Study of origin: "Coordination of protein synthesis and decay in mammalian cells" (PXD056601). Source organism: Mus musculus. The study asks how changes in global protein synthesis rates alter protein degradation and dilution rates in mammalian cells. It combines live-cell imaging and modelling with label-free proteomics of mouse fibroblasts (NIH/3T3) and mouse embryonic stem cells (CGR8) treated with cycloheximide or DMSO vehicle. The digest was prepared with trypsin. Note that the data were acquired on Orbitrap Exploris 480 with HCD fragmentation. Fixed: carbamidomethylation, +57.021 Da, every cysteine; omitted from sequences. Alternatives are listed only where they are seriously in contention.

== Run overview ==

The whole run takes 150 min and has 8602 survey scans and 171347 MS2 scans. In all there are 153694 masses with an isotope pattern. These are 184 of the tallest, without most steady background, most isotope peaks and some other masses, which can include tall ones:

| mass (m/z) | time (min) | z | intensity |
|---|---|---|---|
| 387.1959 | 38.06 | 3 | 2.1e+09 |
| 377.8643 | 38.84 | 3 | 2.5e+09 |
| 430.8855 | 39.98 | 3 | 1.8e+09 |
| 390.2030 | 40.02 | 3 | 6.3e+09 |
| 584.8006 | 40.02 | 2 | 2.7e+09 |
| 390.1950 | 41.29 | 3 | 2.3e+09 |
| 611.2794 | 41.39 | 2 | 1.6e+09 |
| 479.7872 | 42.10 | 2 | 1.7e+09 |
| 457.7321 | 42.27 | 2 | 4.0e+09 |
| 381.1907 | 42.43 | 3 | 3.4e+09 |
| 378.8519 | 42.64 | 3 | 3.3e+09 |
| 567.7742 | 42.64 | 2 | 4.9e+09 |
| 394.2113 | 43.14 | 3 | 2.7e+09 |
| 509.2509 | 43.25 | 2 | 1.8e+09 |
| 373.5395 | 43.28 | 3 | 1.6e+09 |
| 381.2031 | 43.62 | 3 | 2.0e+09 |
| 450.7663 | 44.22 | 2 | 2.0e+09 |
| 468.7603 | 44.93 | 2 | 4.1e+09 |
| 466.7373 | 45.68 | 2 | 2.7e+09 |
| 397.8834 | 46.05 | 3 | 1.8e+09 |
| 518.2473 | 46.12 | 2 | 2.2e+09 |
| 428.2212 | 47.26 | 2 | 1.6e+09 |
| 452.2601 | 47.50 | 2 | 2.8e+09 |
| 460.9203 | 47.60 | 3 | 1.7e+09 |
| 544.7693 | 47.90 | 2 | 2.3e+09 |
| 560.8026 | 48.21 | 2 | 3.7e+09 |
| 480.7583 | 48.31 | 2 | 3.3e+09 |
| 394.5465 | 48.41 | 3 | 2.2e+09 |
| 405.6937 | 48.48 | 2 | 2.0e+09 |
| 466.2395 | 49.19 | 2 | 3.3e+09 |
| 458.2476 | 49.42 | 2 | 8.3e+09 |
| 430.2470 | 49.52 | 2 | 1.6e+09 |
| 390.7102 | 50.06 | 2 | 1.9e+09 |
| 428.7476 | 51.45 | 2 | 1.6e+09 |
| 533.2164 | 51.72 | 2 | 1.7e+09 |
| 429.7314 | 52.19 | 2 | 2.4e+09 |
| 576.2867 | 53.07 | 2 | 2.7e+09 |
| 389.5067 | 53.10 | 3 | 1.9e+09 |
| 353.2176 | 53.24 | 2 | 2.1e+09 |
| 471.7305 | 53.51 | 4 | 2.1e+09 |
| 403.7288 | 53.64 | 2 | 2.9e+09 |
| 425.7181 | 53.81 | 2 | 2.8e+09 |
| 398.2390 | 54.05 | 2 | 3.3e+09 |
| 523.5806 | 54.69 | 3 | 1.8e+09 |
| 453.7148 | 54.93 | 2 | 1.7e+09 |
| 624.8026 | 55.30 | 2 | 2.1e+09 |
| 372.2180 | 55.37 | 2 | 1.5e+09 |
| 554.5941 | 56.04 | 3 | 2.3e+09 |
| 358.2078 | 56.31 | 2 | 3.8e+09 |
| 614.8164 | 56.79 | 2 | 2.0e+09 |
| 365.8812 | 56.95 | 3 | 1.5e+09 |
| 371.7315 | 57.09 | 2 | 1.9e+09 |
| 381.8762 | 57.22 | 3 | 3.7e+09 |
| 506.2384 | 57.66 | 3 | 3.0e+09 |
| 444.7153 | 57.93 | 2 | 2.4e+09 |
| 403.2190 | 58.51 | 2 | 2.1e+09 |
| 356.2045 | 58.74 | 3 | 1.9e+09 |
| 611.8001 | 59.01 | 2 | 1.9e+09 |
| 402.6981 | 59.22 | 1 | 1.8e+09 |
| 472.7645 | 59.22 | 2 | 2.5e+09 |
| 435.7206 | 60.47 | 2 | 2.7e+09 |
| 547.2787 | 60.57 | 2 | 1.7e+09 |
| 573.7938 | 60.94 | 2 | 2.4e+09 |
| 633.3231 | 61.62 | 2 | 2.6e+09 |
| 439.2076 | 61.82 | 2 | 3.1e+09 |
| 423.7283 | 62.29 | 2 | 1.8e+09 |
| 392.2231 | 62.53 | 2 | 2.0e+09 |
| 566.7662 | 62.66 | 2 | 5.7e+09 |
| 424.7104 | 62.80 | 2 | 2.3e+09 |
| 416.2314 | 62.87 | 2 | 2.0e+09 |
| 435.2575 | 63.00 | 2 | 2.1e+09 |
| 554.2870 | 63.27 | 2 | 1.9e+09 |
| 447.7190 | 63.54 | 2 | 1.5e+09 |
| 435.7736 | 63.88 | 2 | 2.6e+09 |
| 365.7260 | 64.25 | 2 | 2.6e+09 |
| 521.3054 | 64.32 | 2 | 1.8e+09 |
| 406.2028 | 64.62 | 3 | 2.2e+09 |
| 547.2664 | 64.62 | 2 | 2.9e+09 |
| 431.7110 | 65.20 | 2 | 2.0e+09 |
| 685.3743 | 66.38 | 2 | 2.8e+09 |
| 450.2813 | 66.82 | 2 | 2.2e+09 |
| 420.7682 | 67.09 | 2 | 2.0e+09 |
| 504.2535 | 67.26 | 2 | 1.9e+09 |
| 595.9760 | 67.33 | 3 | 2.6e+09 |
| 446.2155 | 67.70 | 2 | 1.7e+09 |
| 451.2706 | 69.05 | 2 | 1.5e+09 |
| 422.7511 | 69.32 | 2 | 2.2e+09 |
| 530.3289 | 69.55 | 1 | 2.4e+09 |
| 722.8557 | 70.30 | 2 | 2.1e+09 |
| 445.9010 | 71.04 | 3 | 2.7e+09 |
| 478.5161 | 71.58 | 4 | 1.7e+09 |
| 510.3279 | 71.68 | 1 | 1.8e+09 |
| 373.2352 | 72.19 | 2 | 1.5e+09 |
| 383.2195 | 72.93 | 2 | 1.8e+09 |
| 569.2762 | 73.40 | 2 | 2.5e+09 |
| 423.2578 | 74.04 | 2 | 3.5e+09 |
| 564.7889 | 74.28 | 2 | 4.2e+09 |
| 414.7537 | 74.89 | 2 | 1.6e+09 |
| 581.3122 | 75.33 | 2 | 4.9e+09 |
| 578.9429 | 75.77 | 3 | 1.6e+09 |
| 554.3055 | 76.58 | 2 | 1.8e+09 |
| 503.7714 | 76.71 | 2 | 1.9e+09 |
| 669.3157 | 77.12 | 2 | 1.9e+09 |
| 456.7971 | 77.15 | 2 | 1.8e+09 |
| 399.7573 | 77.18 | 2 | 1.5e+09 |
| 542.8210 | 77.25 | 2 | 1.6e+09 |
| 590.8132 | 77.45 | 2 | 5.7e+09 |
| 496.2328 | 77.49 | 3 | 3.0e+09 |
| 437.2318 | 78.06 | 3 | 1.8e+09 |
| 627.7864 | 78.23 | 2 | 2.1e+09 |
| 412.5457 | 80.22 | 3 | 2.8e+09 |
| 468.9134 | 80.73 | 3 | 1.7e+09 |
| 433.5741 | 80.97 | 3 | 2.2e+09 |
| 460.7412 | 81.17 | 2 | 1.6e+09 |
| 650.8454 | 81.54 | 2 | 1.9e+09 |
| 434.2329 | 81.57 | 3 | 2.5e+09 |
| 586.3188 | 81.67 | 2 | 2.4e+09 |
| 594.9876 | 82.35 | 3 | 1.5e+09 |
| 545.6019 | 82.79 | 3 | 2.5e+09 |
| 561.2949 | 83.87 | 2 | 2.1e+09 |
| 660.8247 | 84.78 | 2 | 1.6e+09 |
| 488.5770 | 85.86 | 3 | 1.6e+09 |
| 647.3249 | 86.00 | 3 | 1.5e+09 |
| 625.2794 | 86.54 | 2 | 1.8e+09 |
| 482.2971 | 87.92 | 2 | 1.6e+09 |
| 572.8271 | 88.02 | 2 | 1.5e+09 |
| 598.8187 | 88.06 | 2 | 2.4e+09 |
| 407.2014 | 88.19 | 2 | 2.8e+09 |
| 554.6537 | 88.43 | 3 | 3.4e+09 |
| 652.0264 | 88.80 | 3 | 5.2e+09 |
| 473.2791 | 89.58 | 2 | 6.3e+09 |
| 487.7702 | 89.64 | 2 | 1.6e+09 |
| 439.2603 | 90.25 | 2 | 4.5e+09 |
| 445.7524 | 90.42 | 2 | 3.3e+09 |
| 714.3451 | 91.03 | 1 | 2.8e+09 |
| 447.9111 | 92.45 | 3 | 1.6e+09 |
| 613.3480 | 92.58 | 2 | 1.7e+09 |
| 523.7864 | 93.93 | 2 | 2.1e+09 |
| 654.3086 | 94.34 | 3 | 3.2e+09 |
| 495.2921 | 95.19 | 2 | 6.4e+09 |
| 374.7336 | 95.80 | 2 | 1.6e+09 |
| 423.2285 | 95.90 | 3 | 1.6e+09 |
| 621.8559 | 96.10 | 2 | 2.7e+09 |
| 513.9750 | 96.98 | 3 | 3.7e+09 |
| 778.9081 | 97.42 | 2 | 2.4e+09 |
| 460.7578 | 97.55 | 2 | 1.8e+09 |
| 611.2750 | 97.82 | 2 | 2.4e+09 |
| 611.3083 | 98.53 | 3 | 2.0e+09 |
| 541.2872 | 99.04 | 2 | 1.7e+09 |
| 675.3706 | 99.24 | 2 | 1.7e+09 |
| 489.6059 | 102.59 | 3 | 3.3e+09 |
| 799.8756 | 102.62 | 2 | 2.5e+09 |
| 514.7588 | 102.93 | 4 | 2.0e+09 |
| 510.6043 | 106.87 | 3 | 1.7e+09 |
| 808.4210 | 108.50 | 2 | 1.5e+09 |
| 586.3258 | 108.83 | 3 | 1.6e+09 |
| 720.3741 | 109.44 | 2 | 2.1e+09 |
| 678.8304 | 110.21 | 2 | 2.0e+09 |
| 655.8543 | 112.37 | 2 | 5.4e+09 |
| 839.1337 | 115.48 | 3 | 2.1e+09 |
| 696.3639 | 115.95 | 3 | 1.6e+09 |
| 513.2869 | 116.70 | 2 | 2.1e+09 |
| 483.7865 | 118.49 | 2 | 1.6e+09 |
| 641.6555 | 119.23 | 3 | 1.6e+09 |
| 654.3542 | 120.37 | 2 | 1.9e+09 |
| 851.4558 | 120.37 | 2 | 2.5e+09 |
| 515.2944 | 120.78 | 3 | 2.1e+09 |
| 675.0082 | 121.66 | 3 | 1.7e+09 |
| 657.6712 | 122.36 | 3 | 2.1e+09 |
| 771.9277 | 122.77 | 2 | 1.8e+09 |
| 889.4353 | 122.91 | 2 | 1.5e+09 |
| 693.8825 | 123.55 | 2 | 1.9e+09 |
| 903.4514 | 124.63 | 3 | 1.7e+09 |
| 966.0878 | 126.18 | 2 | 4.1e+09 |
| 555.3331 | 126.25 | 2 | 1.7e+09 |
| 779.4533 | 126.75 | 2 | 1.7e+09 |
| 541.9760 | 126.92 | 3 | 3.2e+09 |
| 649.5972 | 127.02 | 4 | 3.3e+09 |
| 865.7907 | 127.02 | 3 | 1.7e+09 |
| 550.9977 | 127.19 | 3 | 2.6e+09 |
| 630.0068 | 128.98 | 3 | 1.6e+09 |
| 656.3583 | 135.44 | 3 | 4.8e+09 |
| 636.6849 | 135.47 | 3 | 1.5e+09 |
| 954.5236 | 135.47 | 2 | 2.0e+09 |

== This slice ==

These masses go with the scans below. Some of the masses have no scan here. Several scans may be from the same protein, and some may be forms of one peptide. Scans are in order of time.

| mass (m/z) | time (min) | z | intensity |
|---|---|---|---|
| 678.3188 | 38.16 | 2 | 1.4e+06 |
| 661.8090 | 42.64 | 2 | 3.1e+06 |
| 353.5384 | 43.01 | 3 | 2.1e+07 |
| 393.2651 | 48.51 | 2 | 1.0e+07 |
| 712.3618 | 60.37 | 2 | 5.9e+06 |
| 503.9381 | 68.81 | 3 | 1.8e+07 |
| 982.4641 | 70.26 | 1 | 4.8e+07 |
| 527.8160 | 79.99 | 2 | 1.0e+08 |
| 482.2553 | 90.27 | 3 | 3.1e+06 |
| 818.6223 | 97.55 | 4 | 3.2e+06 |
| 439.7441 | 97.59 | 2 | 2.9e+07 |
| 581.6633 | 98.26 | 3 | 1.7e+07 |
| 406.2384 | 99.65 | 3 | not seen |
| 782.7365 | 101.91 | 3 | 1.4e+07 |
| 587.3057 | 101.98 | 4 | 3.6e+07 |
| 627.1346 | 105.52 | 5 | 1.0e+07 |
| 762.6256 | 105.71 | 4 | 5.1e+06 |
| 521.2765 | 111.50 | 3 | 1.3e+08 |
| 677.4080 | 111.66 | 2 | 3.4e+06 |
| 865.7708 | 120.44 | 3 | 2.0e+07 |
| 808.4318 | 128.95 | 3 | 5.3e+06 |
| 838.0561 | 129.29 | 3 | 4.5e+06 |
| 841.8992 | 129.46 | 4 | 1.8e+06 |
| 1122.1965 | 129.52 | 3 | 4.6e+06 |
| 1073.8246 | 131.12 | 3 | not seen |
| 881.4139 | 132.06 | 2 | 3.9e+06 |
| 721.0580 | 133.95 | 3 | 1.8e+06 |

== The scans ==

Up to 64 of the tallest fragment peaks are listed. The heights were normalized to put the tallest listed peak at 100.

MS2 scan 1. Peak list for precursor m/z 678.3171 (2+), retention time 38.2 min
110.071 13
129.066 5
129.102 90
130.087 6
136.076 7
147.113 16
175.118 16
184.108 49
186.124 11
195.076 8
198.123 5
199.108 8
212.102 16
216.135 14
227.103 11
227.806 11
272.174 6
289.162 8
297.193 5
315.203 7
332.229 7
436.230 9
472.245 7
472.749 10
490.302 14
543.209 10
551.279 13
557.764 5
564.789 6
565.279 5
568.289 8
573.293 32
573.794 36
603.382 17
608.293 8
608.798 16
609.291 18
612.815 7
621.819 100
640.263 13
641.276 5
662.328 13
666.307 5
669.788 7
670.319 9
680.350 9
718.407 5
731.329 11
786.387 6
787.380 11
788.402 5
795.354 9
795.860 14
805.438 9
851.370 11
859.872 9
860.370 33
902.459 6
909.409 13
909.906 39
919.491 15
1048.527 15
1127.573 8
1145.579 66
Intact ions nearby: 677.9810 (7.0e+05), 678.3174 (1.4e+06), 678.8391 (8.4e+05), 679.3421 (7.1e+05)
Likeliest peptide: no confident match
A peptide near this m/z would explain some peaks: NPPENSDIGTGKK, charge 2, m/z 678.84; its peaks: 147.113 is y1 | 212.102 is b2 | 332.229 is y3 | 490.302 is y5 | 603.382 is y6 | 718.407 is y7 | 805.438 is y8 | 1048.527 is y10 | 1145.579 is y11

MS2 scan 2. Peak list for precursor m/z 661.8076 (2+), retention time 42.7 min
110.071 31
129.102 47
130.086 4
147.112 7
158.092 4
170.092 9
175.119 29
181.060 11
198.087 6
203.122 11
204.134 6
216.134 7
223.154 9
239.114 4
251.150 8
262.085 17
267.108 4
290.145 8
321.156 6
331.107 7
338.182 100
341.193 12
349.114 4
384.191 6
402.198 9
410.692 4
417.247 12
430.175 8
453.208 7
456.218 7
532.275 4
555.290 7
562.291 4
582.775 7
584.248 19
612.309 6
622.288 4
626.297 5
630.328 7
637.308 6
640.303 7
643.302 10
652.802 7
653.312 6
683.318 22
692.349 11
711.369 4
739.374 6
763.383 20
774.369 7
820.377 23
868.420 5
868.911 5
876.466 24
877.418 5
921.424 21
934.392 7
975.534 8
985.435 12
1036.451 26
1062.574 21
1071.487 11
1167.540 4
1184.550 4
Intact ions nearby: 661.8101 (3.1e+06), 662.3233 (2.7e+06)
Likeliest peptide: ASKDTHVMDYR
Confidence: very strong, 99%
Explained peaks: 175.119 is y1 | 338.182 is y2 | 453.208 is y3 | 584.248 is y4 | 683.318 is y5 | 820.377 is y6 | 410.692 is y6^2+ | 921.424 is y7 | 1036.451 is y8 | 582.775 is y9^2+ | 626.297 is y10^2+ | 402.198 is b4 | 640.303 is b6 | 739.374 is b7 | 985.435 is b9 | 158.092 is y1-NH3 | 321.156 is y2-NH3 | 384.191 is b4-H2O | 622.288 is b6-H2O | 612.309 is a6 | 652.802 is p-H2O^2+ | 216.134 is internal SK | 239.114 is internal TH | 110.071 is H immonium

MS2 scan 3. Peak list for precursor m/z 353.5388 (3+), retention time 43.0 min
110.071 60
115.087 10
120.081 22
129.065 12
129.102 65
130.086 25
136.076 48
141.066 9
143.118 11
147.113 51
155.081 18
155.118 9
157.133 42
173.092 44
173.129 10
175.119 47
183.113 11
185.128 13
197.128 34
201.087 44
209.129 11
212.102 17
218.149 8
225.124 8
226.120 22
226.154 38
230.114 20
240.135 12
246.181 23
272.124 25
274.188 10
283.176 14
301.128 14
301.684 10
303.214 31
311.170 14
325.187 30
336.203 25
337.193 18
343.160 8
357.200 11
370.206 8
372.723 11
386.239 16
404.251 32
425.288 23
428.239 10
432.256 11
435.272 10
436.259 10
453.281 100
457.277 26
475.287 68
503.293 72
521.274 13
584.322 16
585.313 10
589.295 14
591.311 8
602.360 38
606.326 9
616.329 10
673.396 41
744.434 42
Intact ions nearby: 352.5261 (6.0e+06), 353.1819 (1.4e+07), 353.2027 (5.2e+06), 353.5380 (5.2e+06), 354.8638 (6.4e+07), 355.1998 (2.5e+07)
Likeliest peptide: KPQVMAGTVK
Confidence: very strong, 99%
Explained peaks: 147.113 is y1 | 246.181 is y2 | 404.251 is y4 | 475.287 is y5 | 606.326 is y6 | 226.154 is b2 | 453.281 is b4 | 584.322 is b5 | 129.102 is y1-H2O | 130.086 is y1-NH3 | 386.239 is y4-H2O | 457.277 is y5-H2O | 589.295 is y6-NH3 | 209.129 is b2-NH3 | 336.203 is b3-H2O | 435.272 is b4-H2O | 436.259 is b4-NH3 | 425.288 is a4 | 212.102 is internal AGT-H2O | 230.114 is internal AGT | 325.187 is internal PQV

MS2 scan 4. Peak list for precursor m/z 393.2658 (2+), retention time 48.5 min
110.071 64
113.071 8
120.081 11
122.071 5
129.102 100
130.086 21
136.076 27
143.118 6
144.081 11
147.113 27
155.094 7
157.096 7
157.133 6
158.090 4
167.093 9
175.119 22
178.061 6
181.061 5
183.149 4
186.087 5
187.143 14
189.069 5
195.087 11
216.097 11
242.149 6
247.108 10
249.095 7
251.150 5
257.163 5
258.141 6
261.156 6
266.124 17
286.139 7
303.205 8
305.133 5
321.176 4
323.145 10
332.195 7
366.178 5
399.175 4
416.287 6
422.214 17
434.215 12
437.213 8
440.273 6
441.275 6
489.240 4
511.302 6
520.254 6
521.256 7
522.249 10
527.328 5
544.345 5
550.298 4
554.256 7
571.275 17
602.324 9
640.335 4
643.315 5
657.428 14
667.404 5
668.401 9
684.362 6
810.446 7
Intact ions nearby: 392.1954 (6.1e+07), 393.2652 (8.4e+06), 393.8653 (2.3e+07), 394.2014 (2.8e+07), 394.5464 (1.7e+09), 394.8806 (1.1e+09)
Likeliest peptide: KLQIGVK
Confidence: strong, 90%
Explained peaks: 147.113 is y1 | 303.205 is y3 | 416.287 is y4 | 544.345 is y5 | 657.428 is y6 | 129.102 is y1-H2O | 130.086 is y1-NH3

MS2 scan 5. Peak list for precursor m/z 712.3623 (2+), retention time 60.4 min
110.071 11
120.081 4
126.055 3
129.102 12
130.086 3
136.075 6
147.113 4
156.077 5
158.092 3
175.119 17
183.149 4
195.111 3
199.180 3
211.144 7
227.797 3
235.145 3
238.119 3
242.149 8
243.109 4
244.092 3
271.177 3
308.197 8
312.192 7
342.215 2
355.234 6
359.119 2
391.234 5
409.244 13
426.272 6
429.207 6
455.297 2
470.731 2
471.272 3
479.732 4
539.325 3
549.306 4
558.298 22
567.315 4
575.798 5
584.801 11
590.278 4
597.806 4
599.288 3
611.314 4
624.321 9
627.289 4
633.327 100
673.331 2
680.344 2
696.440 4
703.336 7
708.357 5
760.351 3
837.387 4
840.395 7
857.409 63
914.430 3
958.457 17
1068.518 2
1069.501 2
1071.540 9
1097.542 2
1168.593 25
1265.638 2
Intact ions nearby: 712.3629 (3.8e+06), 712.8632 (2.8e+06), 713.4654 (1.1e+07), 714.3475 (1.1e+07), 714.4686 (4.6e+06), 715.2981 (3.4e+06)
Likeliest peptide: GTPPLTPSDSPQAR
Confidence: very strong, 99%
Explained peaks: 175.119 is y1 | 558.298 is y5 | 673.331 is y6 | 760.351 is y7 | 857.409 is y8 | 429.207 is y8^2+ | 958.457 is y9 | 479.732 is y9^2+ | 1071.540 is y10 | 1168.593 is y11 | 584.801 is y11^2+ | 1265.638 is y12 | 633.327 is y12^2+ | 567.315 is b6 | 158.092 is y1-NH3 | 470.731 is y9-H2O^2+ | 575.798 is y11-H2O^2+ | 624.321 is y12-H2O^2+ | 238.119 is b3-H2O | 549.306 is b6-H2O | 183.149 is internal PL-CO | 195.111 is internal PP | 211.144 is internal PL | 308.197 is internal PPL | 312.192 is internal PLT | 409.244 is internal TPPL

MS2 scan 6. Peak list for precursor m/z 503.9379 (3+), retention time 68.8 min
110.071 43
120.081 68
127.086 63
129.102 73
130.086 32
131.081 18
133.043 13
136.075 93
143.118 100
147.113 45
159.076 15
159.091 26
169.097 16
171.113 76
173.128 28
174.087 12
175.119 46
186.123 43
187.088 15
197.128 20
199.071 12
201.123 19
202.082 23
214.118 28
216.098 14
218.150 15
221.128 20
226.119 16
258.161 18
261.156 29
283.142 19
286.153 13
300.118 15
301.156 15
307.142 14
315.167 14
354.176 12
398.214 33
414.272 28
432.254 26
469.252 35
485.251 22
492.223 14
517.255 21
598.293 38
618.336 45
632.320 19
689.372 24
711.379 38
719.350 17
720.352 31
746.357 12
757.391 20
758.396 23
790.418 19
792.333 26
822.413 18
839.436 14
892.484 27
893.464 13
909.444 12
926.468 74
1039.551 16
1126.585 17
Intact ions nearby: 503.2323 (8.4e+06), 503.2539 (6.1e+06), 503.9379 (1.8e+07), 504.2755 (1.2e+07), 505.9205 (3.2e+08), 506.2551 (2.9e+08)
Likeliest peptide: VAVNSLSQLEAHNK
Confidence: very strong, 99%
Explained peaks: 147.113 is y1 | 261.156 is y2 | 131.081 is y2^2+ | 398.214 is y3 | 469.252 is y4 | 598.293 is y5 | 711.379 is y6 | 839.436 is y7 | 926.468 is y8 | 1039.551 is y9 | 1126.585 is y10 | 171.113 is b2 | 129.102 is y1-H2O | 130.086 is y1-NH3 | 822.413 is y7-NH3 | 909.444 is y8-NH3 | 143.118 is a2 | 315.167 is internal NSL | 110.071 is H immonium

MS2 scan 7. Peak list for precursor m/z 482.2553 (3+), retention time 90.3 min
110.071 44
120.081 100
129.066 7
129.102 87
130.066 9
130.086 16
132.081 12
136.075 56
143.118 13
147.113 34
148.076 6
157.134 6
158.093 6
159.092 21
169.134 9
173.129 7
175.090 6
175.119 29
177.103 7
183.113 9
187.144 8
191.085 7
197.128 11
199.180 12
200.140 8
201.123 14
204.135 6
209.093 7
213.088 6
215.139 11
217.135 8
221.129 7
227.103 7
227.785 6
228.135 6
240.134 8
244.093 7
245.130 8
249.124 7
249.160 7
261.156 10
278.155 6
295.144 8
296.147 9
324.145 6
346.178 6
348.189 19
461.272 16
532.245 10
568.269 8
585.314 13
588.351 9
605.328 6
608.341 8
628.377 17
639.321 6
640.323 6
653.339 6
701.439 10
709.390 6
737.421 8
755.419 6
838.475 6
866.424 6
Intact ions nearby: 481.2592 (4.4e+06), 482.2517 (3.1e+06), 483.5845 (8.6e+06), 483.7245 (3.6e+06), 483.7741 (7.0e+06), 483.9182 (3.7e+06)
Likeliest peptide: AKEIYMTFLSNK
Confidence: very strong, 99%
Explained peaks: 147.113 is y1 | 261.156 is y2 | 348.189 is y3 | 461.272 is y4 | 608.341 is y5 | 709.390 is y6 | 200.140 is b2 | 605.328 is b5 | 129.102 is y1-H2O | 130.086 is y1-NH3 | 183.113 is b2-NH3 | 120.081 is F immonium | 136.075 is Y immonium

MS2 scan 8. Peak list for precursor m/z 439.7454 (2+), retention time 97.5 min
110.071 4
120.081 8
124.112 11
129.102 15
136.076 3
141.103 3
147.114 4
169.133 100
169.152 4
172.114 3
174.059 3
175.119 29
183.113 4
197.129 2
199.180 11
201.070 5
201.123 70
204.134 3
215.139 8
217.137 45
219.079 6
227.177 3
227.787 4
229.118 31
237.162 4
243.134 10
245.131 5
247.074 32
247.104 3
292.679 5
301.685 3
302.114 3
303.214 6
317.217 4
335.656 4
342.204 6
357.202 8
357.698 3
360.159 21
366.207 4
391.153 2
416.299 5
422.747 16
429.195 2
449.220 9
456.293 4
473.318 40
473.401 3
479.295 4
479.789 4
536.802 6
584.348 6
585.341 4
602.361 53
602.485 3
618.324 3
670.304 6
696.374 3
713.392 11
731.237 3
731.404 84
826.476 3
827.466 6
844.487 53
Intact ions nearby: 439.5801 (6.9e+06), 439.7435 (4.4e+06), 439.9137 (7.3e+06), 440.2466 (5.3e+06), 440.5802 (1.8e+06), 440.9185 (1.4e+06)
Likeliest peptide: no peptide assigned
A peptide near this m/z would explain some peaks: LMDLLEEGLKR, charge 3, m/z 439.58; its peaks: 175.119 is y1 | 245.131 is b2 | 303.214 is y2 | 360.159 is b3 | 416.299 is y3 | 473.318 is y4 | 602.361 is y5 | 731.404 is y6 | 844.487 is y7

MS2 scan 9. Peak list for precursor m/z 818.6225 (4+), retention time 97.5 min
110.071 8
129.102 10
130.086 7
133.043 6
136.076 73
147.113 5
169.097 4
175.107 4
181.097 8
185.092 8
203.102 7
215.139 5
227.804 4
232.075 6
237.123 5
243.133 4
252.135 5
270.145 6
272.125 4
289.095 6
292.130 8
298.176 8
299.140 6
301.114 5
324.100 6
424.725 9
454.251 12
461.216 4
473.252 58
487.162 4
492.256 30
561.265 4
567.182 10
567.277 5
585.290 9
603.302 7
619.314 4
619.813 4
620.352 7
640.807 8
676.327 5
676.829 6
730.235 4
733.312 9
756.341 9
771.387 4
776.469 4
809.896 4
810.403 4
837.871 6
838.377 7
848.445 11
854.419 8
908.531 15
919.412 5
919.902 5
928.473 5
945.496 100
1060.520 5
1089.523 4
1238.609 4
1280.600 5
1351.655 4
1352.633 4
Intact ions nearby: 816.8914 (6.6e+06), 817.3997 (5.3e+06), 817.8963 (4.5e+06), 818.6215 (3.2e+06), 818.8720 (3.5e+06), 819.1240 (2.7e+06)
Likeliest peptide: TTLEGTPATYQGDVYYCAGYDPPMKPYGR
Confidence: strong, 90%
Explained peaks: 492.256 is y4 | 620.352 is y5 | 848.445 is y7 | 424.725 is y7^2+ | 945.496 is y8 | 473.252 is y8^2+ | 1060.520 is y9 | 1280.600 is y11 | 640.807 is y11^2+ | 1351.655 is y12 | 676.327 is y12^2+ | 756.341 is y13^2+ | 837.871 is y14^2+ | 919.412 is y15^2+ | 203.102 is b2 | 603.302 is b6 | 771.387 is b8 | 928.473 is y8-NH3 | 185.092 is b2-H2O | 298.176 is b3-H2O | 585.290 is b6-H2O | 854.419 is b9-H2O | 175.107 is a2 | 169.097 is internal PA | 215.139 is internal TL | 232.075 is internal CA | 243.133 is internal LE | 252.135 is internal TPA-H2O | 270.145 is internal TPA | 272.125 is internal GDV | 289.095 is internal CAG | 292.130 is internal YQ | 301.114 is internal QGD | 324.100 is internal YC | 454.251 is internal PPMK | 487.162 is internal YYC | 561.265 is internal PATYQ | 133.043 is C(cam) immonium | 136.076 is Y immonium | 676.829 is y12^2+ M+1 | 838.377 is y14^2+ M+1

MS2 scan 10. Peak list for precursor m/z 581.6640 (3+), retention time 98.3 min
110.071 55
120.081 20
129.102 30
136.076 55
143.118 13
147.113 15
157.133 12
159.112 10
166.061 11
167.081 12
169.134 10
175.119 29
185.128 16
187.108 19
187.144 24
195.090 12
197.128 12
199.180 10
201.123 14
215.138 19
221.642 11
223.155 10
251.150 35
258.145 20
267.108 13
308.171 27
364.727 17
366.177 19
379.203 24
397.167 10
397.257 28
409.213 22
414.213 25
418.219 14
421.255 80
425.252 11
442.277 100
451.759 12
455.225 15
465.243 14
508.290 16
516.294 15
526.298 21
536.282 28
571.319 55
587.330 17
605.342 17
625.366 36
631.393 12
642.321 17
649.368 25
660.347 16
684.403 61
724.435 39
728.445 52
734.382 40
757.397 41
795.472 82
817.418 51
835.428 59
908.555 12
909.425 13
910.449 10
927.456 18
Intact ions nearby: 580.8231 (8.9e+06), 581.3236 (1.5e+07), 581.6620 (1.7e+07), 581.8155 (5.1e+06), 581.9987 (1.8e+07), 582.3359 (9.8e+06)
Likeliest peptide: HGLLPSETIAVVEHIK
Confidence: very strong, 99%
Explained peaks: 147.113 is y1 | 397.257 is y3 | 526.298 is y4 | 625.366 is y5 | 724.435 is y6 | 795.472 is y7 | 908.555 is y8 | 195.090 is b2 | 308.171 is b3 | 421.255 is b4 | 605.342 is b6 | 734.382 is b7 | 835.428 is b8 | 418.219 is b8^2+ | 129.102 is y1-H2O | 508.290 is y4-H2O | 587.330 is b6-H2O | 817.418 is b8-H2O | 409.213 is b8-H2O^2+ | 366.177 is internal VEH | 465.243 is internal VVEH | 110.071 is H immonium
Probable second peptide in the scan: IHYLDTTTLIEPVAR, charge 3, m/z 581.32; its peaks: 175.119 is y1 | 251.150 is b2 | 414.213 is b3 | 442.277 is y4 | 571.319 is y5 | 642.321 is b5 | 684.403 is y6

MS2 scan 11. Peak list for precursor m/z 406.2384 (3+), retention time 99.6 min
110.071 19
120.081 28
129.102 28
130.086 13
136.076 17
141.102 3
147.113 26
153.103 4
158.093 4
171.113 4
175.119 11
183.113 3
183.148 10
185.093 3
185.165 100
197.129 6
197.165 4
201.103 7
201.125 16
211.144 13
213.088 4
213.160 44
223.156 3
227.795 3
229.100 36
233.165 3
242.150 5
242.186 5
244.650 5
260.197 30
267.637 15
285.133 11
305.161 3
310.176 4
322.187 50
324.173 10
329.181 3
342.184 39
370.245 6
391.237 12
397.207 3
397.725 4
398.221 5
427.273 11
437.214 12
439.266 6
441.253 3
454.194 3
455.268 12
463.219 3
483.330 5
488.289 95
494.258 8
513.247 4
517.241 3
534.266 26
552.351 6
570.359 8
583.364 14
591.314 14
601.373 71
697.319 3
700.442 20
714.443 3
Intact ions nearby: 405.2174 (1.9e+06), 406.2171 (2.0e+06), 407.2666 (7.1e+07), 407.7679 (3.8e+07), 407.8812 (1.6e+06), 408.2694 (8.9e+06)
Likeliest peptide: KLQLSLPDFR
Confidence: very strong, 99%
Explained peaks: 175.119 is y1 | 322.187 is y2 | 437.214 is y3 | 534.266 is y4 | 267.637 is y4^2+ | 242.186 is b2 | 370.245 is b3 | 483.330 is b4 | 570.359 is b5 | 158.093 is y1-NH3 | 305.161 is y2-NH3 | 517.241 is y4-NH3 | 233.165 is b4-H2O^2+ | 552.351 is b5-H2O | 329.181 is internal QLS | 120.081 is F immonium

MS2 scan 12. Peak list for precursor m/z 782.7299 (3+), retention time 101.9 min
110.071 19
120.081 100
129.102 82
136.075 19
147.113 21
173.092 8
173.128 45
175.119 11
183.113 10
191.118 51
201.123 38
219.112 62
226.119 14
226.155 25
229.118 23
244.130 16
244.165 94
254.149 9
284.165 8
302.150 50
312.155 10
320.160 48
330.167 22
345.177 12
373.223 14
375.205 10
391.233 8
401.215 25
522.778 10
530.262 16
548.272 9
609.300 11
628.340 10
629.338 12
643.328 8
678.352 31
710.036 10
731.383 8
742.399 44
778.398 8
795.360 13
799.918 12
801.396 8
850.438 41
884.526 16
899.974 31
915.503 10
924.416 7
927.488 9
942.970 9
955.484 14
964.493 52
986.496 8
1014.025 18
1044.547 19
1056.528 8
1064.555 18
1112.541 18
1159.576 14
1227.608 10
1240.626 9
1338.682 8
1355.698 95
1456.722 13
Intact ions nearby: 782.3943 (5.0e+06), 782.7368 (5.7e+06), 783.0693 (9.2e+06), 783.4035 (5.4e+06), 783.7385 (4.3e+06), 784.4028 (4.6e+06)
Likeliest peptide: FATVEVTDKPVDEALREAMPK
Confidence: strong, 90%
Explained peaks: 147.113 is y1 | 244.165 is y2 | 375.205 is y3 | 731.383 is y6 | 915.503 is y8 | 1044.547 is y9 | 522.778 is y9^2+ | 1159.576 is y10 | 1355.698 is y12 | 678.352 is y12^2+ | 742.399 is y13^2+ | 799.918 is y14^2+ | 850.438 is y15^2+ | 899.974 is y16^2+ | 964.493 is y17^2+ | 1014.025 is y18^2+ | 1064.555 is y19^2+ | 710.036 is y19^3+ | 219.112 is b2 | 320.160 is b3 | 548.272 is b5 | 986.496 is b18^2+ | 129.102 is y1-H2O | 226.155 is y2-H2O | 1240.626 is y11-H2O | 1338.682 is y12-NH3 | 955.484 is y17-H2O^2+ | 302.150 is b3-H2O | 401.215 is b4-H2O | 530.262 is b5-H2O | 191.118 is a2 | 173.092 is internal AT | 173.128 is internal TV-CO | 183.113 is internal TV-H2O | 201.123 is internal TV | 229.118 is internal VE | 244.130 is internal DK | 312.155 is internal PVD | 330.167 is internal TVE | 345.177 is internal TDK | 120.081 is F immonium

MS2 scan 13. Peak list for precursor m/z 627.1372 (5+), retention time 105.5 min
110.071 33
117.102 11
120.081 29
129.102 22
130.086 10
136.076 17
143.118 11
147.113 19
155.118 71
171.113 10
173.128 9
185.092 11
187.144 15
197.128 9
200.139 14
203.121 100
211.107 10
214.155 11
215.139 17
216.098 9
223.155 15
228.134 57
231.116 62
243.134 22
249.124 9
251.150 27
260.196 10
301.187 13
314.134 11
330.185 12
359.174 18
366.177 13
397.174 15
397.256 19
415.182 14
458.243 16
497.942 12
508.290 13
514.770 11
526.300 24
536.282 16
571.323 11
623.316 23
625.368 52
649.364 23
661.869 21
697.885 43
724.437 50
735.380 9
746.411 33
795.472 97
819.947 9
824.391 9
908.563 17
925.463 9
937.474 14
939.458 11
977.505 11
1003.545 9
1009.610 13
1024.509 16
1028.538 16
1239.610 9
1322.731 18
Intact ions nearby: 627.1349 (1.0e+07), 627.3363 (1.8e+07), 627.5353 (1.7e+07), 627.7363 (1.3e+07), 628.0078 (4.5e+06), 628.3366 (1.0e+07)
Relative to scan 10, this peptide measures about 1388.68 Da heavier. Shared peaks include that scan's y1, y3, y4, y5, y6, y7 and y8.
Likeliest peptide: VMVQINTSGEDSKHGLLPSETIAVVEHIK
Confidence: strong, 90%
Explained peaks: 147.113 is y1 | 260.196 is y2 | 397.256 is y3 | 526.300 is y4 | 625.368 is y5 | 724.437 is y6 | 795.472 is y7 | 908.563 is y8 | 1009.610 is y9 | 1322.731 is y12 | 661.869 is y12^2+ | 231.116 is b2 | 330.185 is b3 | 458.243 is b4 | 571.323 is b5 | 129.102 is y1-H2O | 130.086 is y1-NH3 | 508.290 is y4-H2O | 203.121 is a2 | 143.118 is internal GL-CO | 171.113 is internal GL | 185.092 is internal PS | 187.144 is internal TI-CO | 197.128 is internal TI-H2O | 200.139 is internal VQ-CO | 215.139 is internal TI | 216.098 is internal NT | 223.155 is internal HI-CO | 228.134 is internal VQ | 251.150 is internal HI | 314.134 is internal PSE | 359.174 is internal MVQ | 366.177 is internal VEH | 415.182 is internal PSET | 110.071 is H immonium

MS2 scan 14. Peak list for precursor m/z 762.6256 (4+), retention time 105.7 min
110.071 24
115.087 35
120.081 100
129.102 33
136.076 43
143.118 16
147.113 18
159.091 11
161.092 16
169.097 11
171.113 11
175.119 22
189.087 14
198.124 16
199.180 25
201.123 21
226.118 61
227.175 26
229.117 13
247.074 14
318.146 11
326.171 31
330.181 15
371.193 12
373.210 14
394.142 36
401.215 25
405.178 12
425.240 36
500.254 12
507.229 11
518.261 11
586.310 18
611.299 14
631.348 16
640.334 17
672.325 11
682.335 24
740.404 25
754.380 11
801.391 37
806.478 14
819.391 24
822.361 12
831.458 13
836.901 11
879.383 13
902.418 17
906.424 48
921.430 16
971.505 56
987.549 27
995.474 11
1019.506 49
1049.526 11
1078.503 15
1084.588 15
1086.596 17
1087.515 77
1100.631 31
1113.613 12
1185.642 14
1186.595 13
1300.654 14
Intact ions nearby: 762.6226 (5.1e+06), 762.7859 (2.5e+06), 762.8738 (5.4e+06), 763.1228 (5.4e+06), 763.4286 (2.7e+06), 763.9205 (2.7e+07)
Likeliest peptide: TSFSLLPQPSSVMLEEDHKVEESCAVK
Confidence: strong, 90%
Explained peaks: 147.113 is y1 | 822.361 is y7 | 921.430 is y8 | 1049.526 is y9 | 1186.595 is y10 | 836.901 is y14^2+ | 902.418 is y15^2+ | 995.474 is y17^2+ | 1087.515 is y19^2+ | 189.087 is b2 | 971.505 is b9 | 129.102 is y1-H2O | 1078.503 is y19-H2O^2+ | 318.146 is b3-H2O | 405.178 is b4-H2O | 518.261 is b5-H2O | 631.348 is b6-H2O | 161.092 is a2 | 371.193 is internal PSSV | 110.071 is H immonium | 120.081 is F immonium
Probable second peptide in the scan: MDFILSHALYCR, charge 2, m/z 763.37; its peaks: 175.119 is y1 | 247.074 is b2 | 394.142 is b3 | 507.229 is b4 | 611.299 is y4 | 682.335 is y5 | 819.391 is y6 | 906.424 is y7 | 1019.506 is y8

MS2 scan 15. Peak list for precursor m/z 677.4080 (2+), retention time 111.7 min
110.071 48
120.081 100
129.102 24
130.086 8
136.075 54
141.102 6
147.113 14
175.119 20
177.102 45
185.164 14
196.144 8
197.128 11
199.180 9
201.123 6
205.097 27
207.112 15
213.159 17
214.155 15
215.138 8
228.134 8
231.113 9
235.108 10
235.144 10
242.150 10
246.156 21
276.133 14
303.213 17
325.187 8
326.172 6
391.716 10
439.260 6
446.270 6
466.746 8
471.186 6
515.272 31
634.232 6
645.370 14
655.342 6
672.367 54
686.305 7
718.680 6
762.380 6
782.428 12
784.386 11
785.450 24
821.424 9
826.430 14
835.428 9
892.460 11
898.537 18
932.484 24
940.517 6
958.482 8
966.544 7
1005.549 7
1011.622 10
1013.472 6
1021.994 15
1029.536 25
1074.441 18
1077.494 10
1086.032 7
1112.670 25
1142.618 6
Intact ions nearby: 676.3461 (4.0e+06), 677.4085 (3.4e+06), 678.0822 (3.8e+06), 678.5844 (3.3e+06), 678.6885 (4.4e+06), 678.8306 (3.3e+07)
Likeliest peptide: QLTLLIPETAVR
Confidence: very strong, 99%
Explained peaks: 175.119 is y1 | 446.270 is y4 | 672.367 is y6 | 785.450 is y7 | 898.537 is y8 | 1011.622 is y9 | 1112.670 is y10 | 242.150 is b2 | 655.342 is y6-NH3 | 325.187 is b3-H2O | 326.172 is b3-NH3 | 439.260 is b4-NH3 | 214.155 is a2
Probable second peptide in the scan: GFAYVQFEDVRDAEDALHNLDRK, charge 4, m/z 677.83; its peaks: 147.113 is y1 | 205.097 is b2 | 276.133 is b3 | 303.213 is y2 | 645.370 is y5 | 782.428 is y6 | 966.544 is y8

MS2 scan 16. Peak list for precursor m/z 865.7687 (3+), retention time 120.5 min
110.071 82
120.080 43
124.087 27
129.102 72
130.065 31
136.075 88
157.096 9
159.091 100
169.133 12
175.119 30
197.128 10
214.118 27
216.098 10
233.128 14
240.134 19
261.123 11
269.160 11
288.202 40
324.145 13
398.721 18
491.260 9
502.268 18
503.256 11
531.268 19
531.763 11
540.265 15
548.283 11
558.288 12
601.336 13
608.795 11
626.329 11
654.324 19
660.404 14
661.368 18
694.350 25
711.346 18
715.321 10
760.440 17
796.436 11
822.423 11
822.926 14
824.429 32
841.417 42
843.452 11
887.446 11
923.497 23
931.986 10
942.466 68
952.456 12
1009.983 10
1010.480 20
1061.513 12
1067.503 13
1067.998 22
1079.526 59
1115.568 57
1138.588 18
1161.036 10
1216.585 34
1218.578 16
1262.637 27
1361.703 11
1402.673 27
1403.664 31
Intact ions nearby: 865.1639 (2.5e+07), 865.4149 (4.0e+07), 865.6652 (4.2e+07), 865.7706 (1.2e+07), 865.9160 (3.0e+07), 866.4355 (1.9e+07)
Likeliest peptide: GVGMGMTVPVSFAVFPNEDGSLQKK
Confidence: strong, 90%
Explained peaks: 660.404 is y6 | 1115.568 is y10 | 558.288 is y10^2+ | 1262.637 is y11 | 1361.703 is y12 | 931.986 is y17^2+ | 157.096 is b2 | 214.118 is b3 | 887.446 is y8-NH3 | 715.321 is b8-H2O | 1216.585 is b13-H2O | 129.102 is a2 | 502.268 is internal PVSFA | 601.336 is internal PVSFAV | 120.080 is F immonium

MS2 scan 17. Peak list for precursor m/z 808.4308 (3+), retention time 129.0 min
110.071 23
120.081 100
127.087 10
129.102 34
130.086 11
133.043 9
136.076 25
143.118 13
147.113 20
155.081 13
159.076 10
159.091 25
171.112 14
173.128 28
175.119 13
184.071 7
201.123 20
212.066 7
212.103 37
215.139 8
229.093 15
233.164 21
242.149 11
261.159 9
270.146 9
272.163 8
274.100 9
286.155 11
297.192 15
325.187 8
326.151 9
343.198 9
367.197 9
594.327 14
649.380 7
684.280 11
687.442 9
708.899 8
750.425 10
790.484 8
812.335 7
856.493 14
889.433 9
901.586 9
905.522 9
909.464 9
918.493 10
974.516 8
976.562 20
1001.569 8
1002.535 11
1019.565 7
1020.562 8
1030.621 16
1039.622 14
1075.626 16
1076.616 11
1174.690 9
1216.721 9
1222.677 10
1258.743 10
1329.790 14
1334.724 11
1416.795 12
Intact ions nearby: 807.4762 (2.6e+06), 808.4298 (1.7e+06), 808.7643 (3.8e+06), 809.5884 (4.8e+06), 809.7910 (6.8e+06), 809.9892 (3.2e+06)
Likeliest peptide: TGLGFLQDSGLCVVADKLNFLR
Confidence: strong, 90%
Explained peaks: 175.119 is y1 | 790.484 is y6 | 905.522 is y7 | 976.562 is y8 | 1075.626 is y9 | 1174.690 is y10 | 1334.724 is y11 | 974.516 is y17^2+ | 159.076 is b2 | 272.163 is b3 | 909.464 is y16-NH3^2+ | 120.081 is F immonium | 133.043 is C(cam) immonium

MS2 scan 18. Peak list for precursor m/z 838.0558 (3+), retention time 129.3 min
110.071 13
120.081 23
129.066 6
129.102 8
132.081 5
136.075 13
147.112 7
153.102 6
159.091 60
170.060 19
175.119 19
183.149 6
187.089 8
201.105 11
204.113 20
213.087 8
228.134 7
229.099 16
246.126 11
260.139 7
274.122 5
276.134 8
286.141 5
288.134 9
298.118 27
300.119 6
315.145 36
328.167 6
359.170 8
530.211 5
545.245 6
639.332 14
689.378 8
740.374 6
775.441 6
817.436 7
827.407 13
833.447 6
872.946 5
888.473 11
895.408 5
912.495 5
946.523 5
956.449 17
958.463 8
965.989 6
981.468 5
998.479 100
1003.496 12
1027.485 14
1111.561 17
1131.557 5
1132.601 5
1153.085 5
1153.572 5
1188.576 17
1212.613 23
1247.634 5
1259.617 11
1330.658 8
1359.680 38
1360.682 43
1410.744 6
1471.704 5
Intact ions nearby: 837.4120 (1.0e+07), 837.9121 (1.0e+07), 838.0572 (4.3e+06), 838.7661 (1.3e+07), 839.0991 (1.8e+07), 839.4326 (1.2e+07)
Likeliest peptide: FATGITPFEFENMAESTGMYLR
Confidence: strong, 90%
Explained peaks: 175.119 is y1 | 639.332 is y5 | 740.374 is y6 | 827.407 is y7 | 956.449 is y8 | 1027.485 is y9 | 201.105 is b2-H2O | 359.170 is b4-H2O | 120.081 is F immonium | 136.075 is Y immonium
Probable second peptide in the scan: WQFTLPMMSTLYR, charge 2, m/z 837.42; its peaks: 315.145 is b2 | 998.479 is y8 | 1111.561 is y9 | 1212.613 is y10 | 1359.680 is y11

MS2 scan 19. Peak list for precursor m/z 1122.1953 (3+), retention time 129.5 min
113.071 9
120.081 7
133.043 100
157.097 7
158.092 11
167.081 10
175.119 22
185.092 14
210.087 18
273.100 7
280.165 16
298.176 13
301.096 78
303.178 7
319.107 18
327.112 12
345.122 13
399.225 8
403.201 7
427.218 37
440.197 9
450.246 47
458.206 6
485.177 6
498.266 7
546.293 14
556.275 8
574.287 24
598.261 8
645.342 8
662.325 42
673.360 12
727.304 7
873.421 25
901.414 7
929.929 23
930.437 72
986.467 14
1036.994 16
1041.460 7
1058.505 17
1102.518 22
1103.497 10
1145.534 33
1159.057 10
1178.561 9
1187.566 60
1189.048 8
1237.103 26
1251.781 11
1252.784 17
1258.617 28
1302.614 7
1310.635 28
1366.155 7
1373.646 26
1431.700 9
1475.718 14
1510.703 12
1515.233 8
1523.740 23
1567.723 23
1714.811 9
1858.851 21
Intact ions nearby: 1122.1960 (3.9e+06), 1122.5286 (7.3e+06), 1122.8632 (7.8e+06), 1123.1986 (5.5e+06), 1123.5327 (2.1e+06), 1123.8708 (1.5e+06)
Likeliest peptide: ASCPSLEFVGLMTIGSFGHDLSQGPNPDFQR
Confidence: very strong, 99%
Explained peaks: 175.119 is y1 | 303.178 is y2 | 450.246 is y3 | 662.325 is y5 | 873.421 is y7 | 930.437 is y8 | 1058.505 is y9 | 1145.534 is y10 | 1258.617 is y11 | 1373.646 is y12 | 1510.703 is y13 | 1567.723 is y14 | 901.414 is y16^2+ | 1858.851 is y17 | 929.929 is y17^2+ | 986.467 is y18^2+ | 1036.994 is y19^2+ | 1102.518 is y20^2+ | 1159.057 is y21^2+ | 1187.566 is y22^2+ | 1237.103 is y23^2+ | 1310.635 is y24^2+ | 1431.700 is y26^2+ | 1523.740 is y28^2+ | 319.107 is b3 | 158.092 is y1-NH3 | 1178.561 is y22-H2O^2+ | 1366.155 is y25-H2O^2+ | 1515.233 is y28-NH3^2+ | 301.096 is b3-H2O | 485.177 is b5-H2O | 598.261 is b6-H2O | 727.304 is b7-H2O | 157.097 is internal VG | 167.081 is internal PS-H2O | 185.092 is internal PS | 280.165 is internal PSL-H2O | 298.176 is internal PSL | 327.112 is internal SCP-H2O | 345.122 is internal SCP | 403.201 is internal GLMT | 427.218 is internal PSLE | 458.206 is internal CPSL | 574.287 is internal PSLEF | 673.360 is internal PSLEFV | 120.081 is F immonium | 133.043 is C(cam) immonium

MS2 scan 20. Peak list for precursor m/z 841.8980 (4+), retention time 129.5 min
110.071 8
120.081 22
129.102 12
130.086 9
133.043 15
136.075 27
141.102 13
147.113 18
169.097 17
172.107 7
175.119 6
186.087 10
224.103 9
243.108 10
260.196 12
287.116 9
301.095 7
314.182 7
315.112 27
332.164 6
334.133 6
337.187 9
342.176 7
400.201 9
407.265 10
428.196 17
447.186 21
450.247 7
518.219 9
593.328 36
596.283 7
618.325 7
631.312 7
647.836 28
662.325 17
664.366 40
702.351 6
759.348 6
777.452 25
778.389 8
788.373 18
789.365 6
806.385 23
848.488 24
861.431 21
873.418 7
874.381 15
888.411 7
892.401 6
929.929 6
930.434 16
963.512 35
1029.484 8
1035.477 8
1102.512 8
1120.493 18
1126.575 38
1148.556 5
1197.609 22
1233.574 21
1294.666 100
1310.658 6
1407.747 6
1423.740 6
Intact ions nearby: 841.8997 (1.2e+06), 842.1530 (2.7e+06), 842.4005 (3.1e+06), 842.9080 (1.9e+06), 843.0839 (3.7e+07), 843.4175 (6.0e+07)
The same neutral mass as scan 19, in a different charge state and at about the same time. Shared peaks include that scan's y1, y3, y5, y7, y8, y17^2+ and y20^2+.
Likeliest peptide: ASCPSLEFVGLMTIGSFGHDLSQGPNPDFQR
Confidence: strong, 90%
Explained peaks: 175.119 is y1 | 450.247 is y3 | 662.325 is y5 | 873.418 is y7 | 930.434 is y8 | 929.929 is y17^2+ | 1102.512 is y20^2+ | 892.401 is b8 | 759.348 is y6-NH3 | 301.095 is b3-H2O | 874.381 is b8-H2O | 110.071 is H immonium | 120.081 is F immonium | 133.043 is C(cam) immonium

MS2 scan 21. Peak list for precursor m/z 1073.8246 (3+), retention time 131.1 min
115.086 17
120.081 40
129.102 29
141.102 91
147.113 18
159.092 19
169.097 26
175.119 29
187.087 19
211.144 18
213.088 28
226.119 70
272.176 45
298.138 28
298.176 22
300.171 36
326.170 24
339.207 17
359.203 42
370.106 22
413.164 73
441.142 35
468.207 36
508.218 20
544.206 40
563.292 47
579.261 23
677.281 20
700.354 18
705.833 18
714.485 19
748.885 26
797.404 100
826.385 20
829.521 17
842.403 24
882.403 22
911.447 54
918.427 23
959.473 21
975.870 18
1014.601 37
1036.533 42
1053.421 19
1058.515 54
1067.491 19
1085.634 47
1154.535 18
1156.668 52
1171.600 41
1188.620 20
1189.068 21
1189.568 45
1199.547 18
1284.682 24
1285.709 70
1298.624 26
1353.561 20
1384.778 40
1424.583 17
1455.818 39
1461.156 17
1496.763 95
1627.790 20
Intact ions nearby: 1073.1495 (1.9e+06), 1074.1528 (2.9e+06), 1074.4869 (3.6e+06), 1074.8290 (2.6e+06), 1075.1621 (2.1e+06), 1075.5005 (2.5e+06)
Likeliest peptide: LWPAEDMPFTESGMMPDILFNPHGFPSR
Confidence: strong, 90%
Explained peaks: 175.119 is y1 | 359.203 is y3 | 563.292 is y5 | 700.354 is y6 | 797.404 is y7 | 911.447 is y8 | 1058.515 is y9 | 1171.600 is y10 | 1284.682 is y11 | 1496.763 is y13 | 748.885 is y13^2+ | 1627.790 is y14 | 300.171 is b2 | 272.176 is a2 | 298.138 is internal PAE | 326.170 is internal PDI | 413.164 is internal PAED | 544.206 is internal PAEDM | 120.081 is F immonium | 159.092 is W immonium

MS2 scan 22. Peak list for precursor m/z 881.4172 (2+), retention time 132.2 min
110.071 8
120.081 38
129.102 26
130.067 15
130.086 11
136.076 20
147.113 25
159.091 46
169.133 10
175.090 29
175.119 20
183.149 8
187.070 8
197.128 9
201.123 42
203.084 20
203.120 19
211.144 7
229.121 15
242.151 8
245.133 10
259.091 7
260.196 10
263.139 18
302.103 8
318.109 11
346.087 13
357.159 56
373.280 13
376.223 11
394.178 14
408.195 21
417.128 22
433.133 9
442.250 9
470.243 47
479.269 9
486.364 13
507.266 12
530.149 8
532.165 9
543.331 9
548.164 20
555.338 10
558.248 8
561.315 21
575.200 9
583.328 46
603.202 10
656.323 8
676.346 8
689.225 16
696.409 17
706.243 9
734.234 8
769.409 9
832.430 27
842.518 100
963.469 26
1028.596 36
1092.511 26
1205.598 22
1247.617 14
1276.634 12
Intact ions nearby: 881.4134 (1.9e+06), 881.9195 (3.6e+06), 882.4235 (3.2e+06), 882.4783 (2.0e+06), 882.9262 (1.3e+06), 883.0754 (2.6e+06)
Likeliest peptide: MADDDWWPMQILIK
Confidence: very strong, 99%
Explained peaks: 147.113 is y1 | 260.196 is y2 | 373.280 is y3 | 486.364 is y4 | 842.518 is y7 | 1028.596 is y8 | 203.084 is b2 | 318.109 is b3 | 433.133 is b4 | 548.164 is b5 | 734.234 is b6 | 129.102 is y1-H2O | 130.086 is y1-NH3 | 530.149 is b5-H2O | 175.090 is a2 | 706.243 is a6 | 346.087 is internal DDD | 357.159 is internal PMQ | 470.243 is internal PMQI | 532.165 is internal DDDW | 583.328 is internal PMQIL | 696.409 is internal PMQILI | 159.091 is W immonium
Probable second peptide in the scan: DLEEALEMGVDWSLR, charge 2, m/z 881.92; its peaks: 175.119 is y1 | 561.315 is y4 | 832.430 is y7 | 963.469 is y8 | 1092.511 is y9 | 1205.598 is y10 | 1276.634 is y11

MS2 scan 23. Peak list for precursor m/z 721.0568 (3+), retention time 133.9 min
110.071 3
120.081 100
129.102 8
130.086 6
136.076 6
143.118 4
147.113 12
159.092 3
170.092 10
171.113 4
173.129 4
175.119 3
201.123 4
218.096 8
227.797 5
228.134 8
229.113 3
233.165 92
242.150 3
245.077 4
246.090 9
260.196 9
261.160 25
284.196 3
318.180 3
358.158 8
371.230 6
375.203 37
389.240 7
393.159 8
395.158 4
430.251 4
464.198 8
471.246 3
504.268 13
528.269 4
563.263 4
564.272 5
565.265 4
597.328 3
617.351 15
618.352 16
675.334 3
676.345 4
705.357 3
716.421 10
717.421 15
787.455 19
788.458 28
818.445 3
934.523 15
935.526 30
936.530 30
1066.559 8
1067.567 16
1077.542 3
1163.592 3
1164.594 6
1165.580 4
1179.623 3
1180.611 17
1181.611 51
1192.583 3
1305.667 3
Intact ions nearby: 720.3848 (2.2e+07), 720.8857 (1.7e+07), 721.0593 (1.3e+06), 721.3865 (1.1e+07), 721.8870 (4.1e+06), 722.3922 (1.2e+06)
Likeliest peptide: FSSALQPGTLLDLLQIEGMK
Confidence: weak, 60%
Other candidates: anything else (weak, 40%)
Explained peaks: 147.113 is y1 | 705.357 is y6 | 818.445 is y7 | 129.102 is y1-H2O | 130.086 is y1-NH3 | 120.081 is F immonium

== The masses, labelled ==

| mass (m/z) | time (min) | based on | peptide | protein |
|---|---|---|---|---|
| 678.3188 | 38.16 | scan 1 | unlabelled | - |
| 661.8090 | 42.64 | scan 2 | ASKDTHVMDYR | Psme2 |
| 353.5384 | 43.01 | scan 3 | KPQVMAGTVK | Pes1 |
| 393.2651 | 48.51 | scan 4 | KLQIGVK | Fkbp2 |
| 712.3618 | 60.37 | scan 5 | GTPPLTPSDSPQAR | Zcchc8 |
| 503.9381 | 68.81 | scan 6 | VAVNSLSQLEAHNK | Znf385a |
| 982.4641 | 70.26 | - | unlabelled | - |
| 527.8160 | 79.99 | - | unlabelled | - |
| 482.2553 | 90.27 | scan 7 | AKEIYMTFLSNK | Rgs10 |
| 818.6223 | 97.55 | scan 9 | TTLEGTPATYQGDVYYCAGYDPPMKPYGR | Hebp1 |
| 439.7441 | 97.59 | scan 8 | unlabelled | - |
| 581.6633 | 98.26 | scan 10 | HGLLPSETIAVVEHIK | Plpbp |
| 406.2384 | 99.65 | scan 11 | KLQLSLPDFR | Pes1 |
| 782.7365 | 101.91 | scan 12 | FATVEVTDKPVDEALREAMPK | Hebp1 |
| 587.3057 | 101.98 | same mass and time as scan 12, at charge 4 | FATVEVTDKPVDEALREAMPK | Hebp1 |
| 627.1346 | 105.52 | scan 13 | VMVQINTSGEDSKHGLLPSETIAVVEHIK | Plpbp |
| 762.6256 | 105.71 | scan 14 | TSFSLLPQPSSVMLEEDHKVEESCAVK | Zcchc8 |
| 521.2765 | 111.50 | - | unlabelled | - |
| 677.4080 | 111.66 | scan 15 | QLTLLIPETAVR | Usp34 |
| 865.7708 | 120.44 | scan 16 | GVGMGMTVPVSFAVFPNEDGSLQKK | a variant or close relative of Hebp1 |
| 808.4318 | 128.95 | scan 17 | TGLGFLQDSGLCVVADKLNFLR | Polr1b |
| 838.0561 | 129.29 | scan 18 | FATGITPFEFENMAESTGMYLR | Zcchc8 |
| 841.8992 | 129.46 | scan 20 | ASCPSLEFVGLMTIGSFGHDLSQGPNPDFQR | Plpbp |
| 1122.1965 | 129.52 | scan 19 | ASCPSLEFVGLMTIGSFGHDLSQGPNPDFQR | Plpbp |
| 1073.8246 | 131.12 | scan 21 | LWPAEDMPFTESGMMPDILFNPHGFPSR | Polr1b |
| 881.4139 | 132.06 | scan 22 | MADDDWWPMQILIK | Usp34 |
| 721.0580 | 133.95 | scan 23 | FSSALQPGTLLDLLQIEGMK (uncertain) | Vps37c, if the peptide is right |

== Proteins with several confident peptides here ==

- Scans 3 and 11: 2 peptides of Pescadillo homolog (Pes1, Q9EQ61). These scans cover residues 26-35 and 504-513 of its 584 residues.
- Scans 5, 14 and 18: 3 peptides of Zinc finger CCHC domain-containing protein 8 (Zcchc8, Q9CYA6). These scans cover residues 137-163, 494-507 and 668-689 of its 709 residues.
- Scans 9, 12 and 16: 3 peptides of Heme-binding protein 1 (Hebp1, Q9R257) or of its close relatives.
- Scans 10, 13, 19 and 20: 3 peptides of Pyridoxal phosphate homeostasis protein (Plpbp, Q9Z2Y8). These scans cover residues 141-200 of its 274 residues.
- Scans 15 and 22: 2 peptides of Ubiquitin carboxyl-terminal hydrolase 34 (Usp34, Q6ZQ93). These scans cover residues 1696-1707 and 2387-2400 of its 3582 residues.
- Scans 17 and 21: 2 peptides of DNA-directed RNA polymerase I subunit RPA2 (Polr1b, P70700). These scans cover residues 443-464 and 896-923 of its 1135 residues.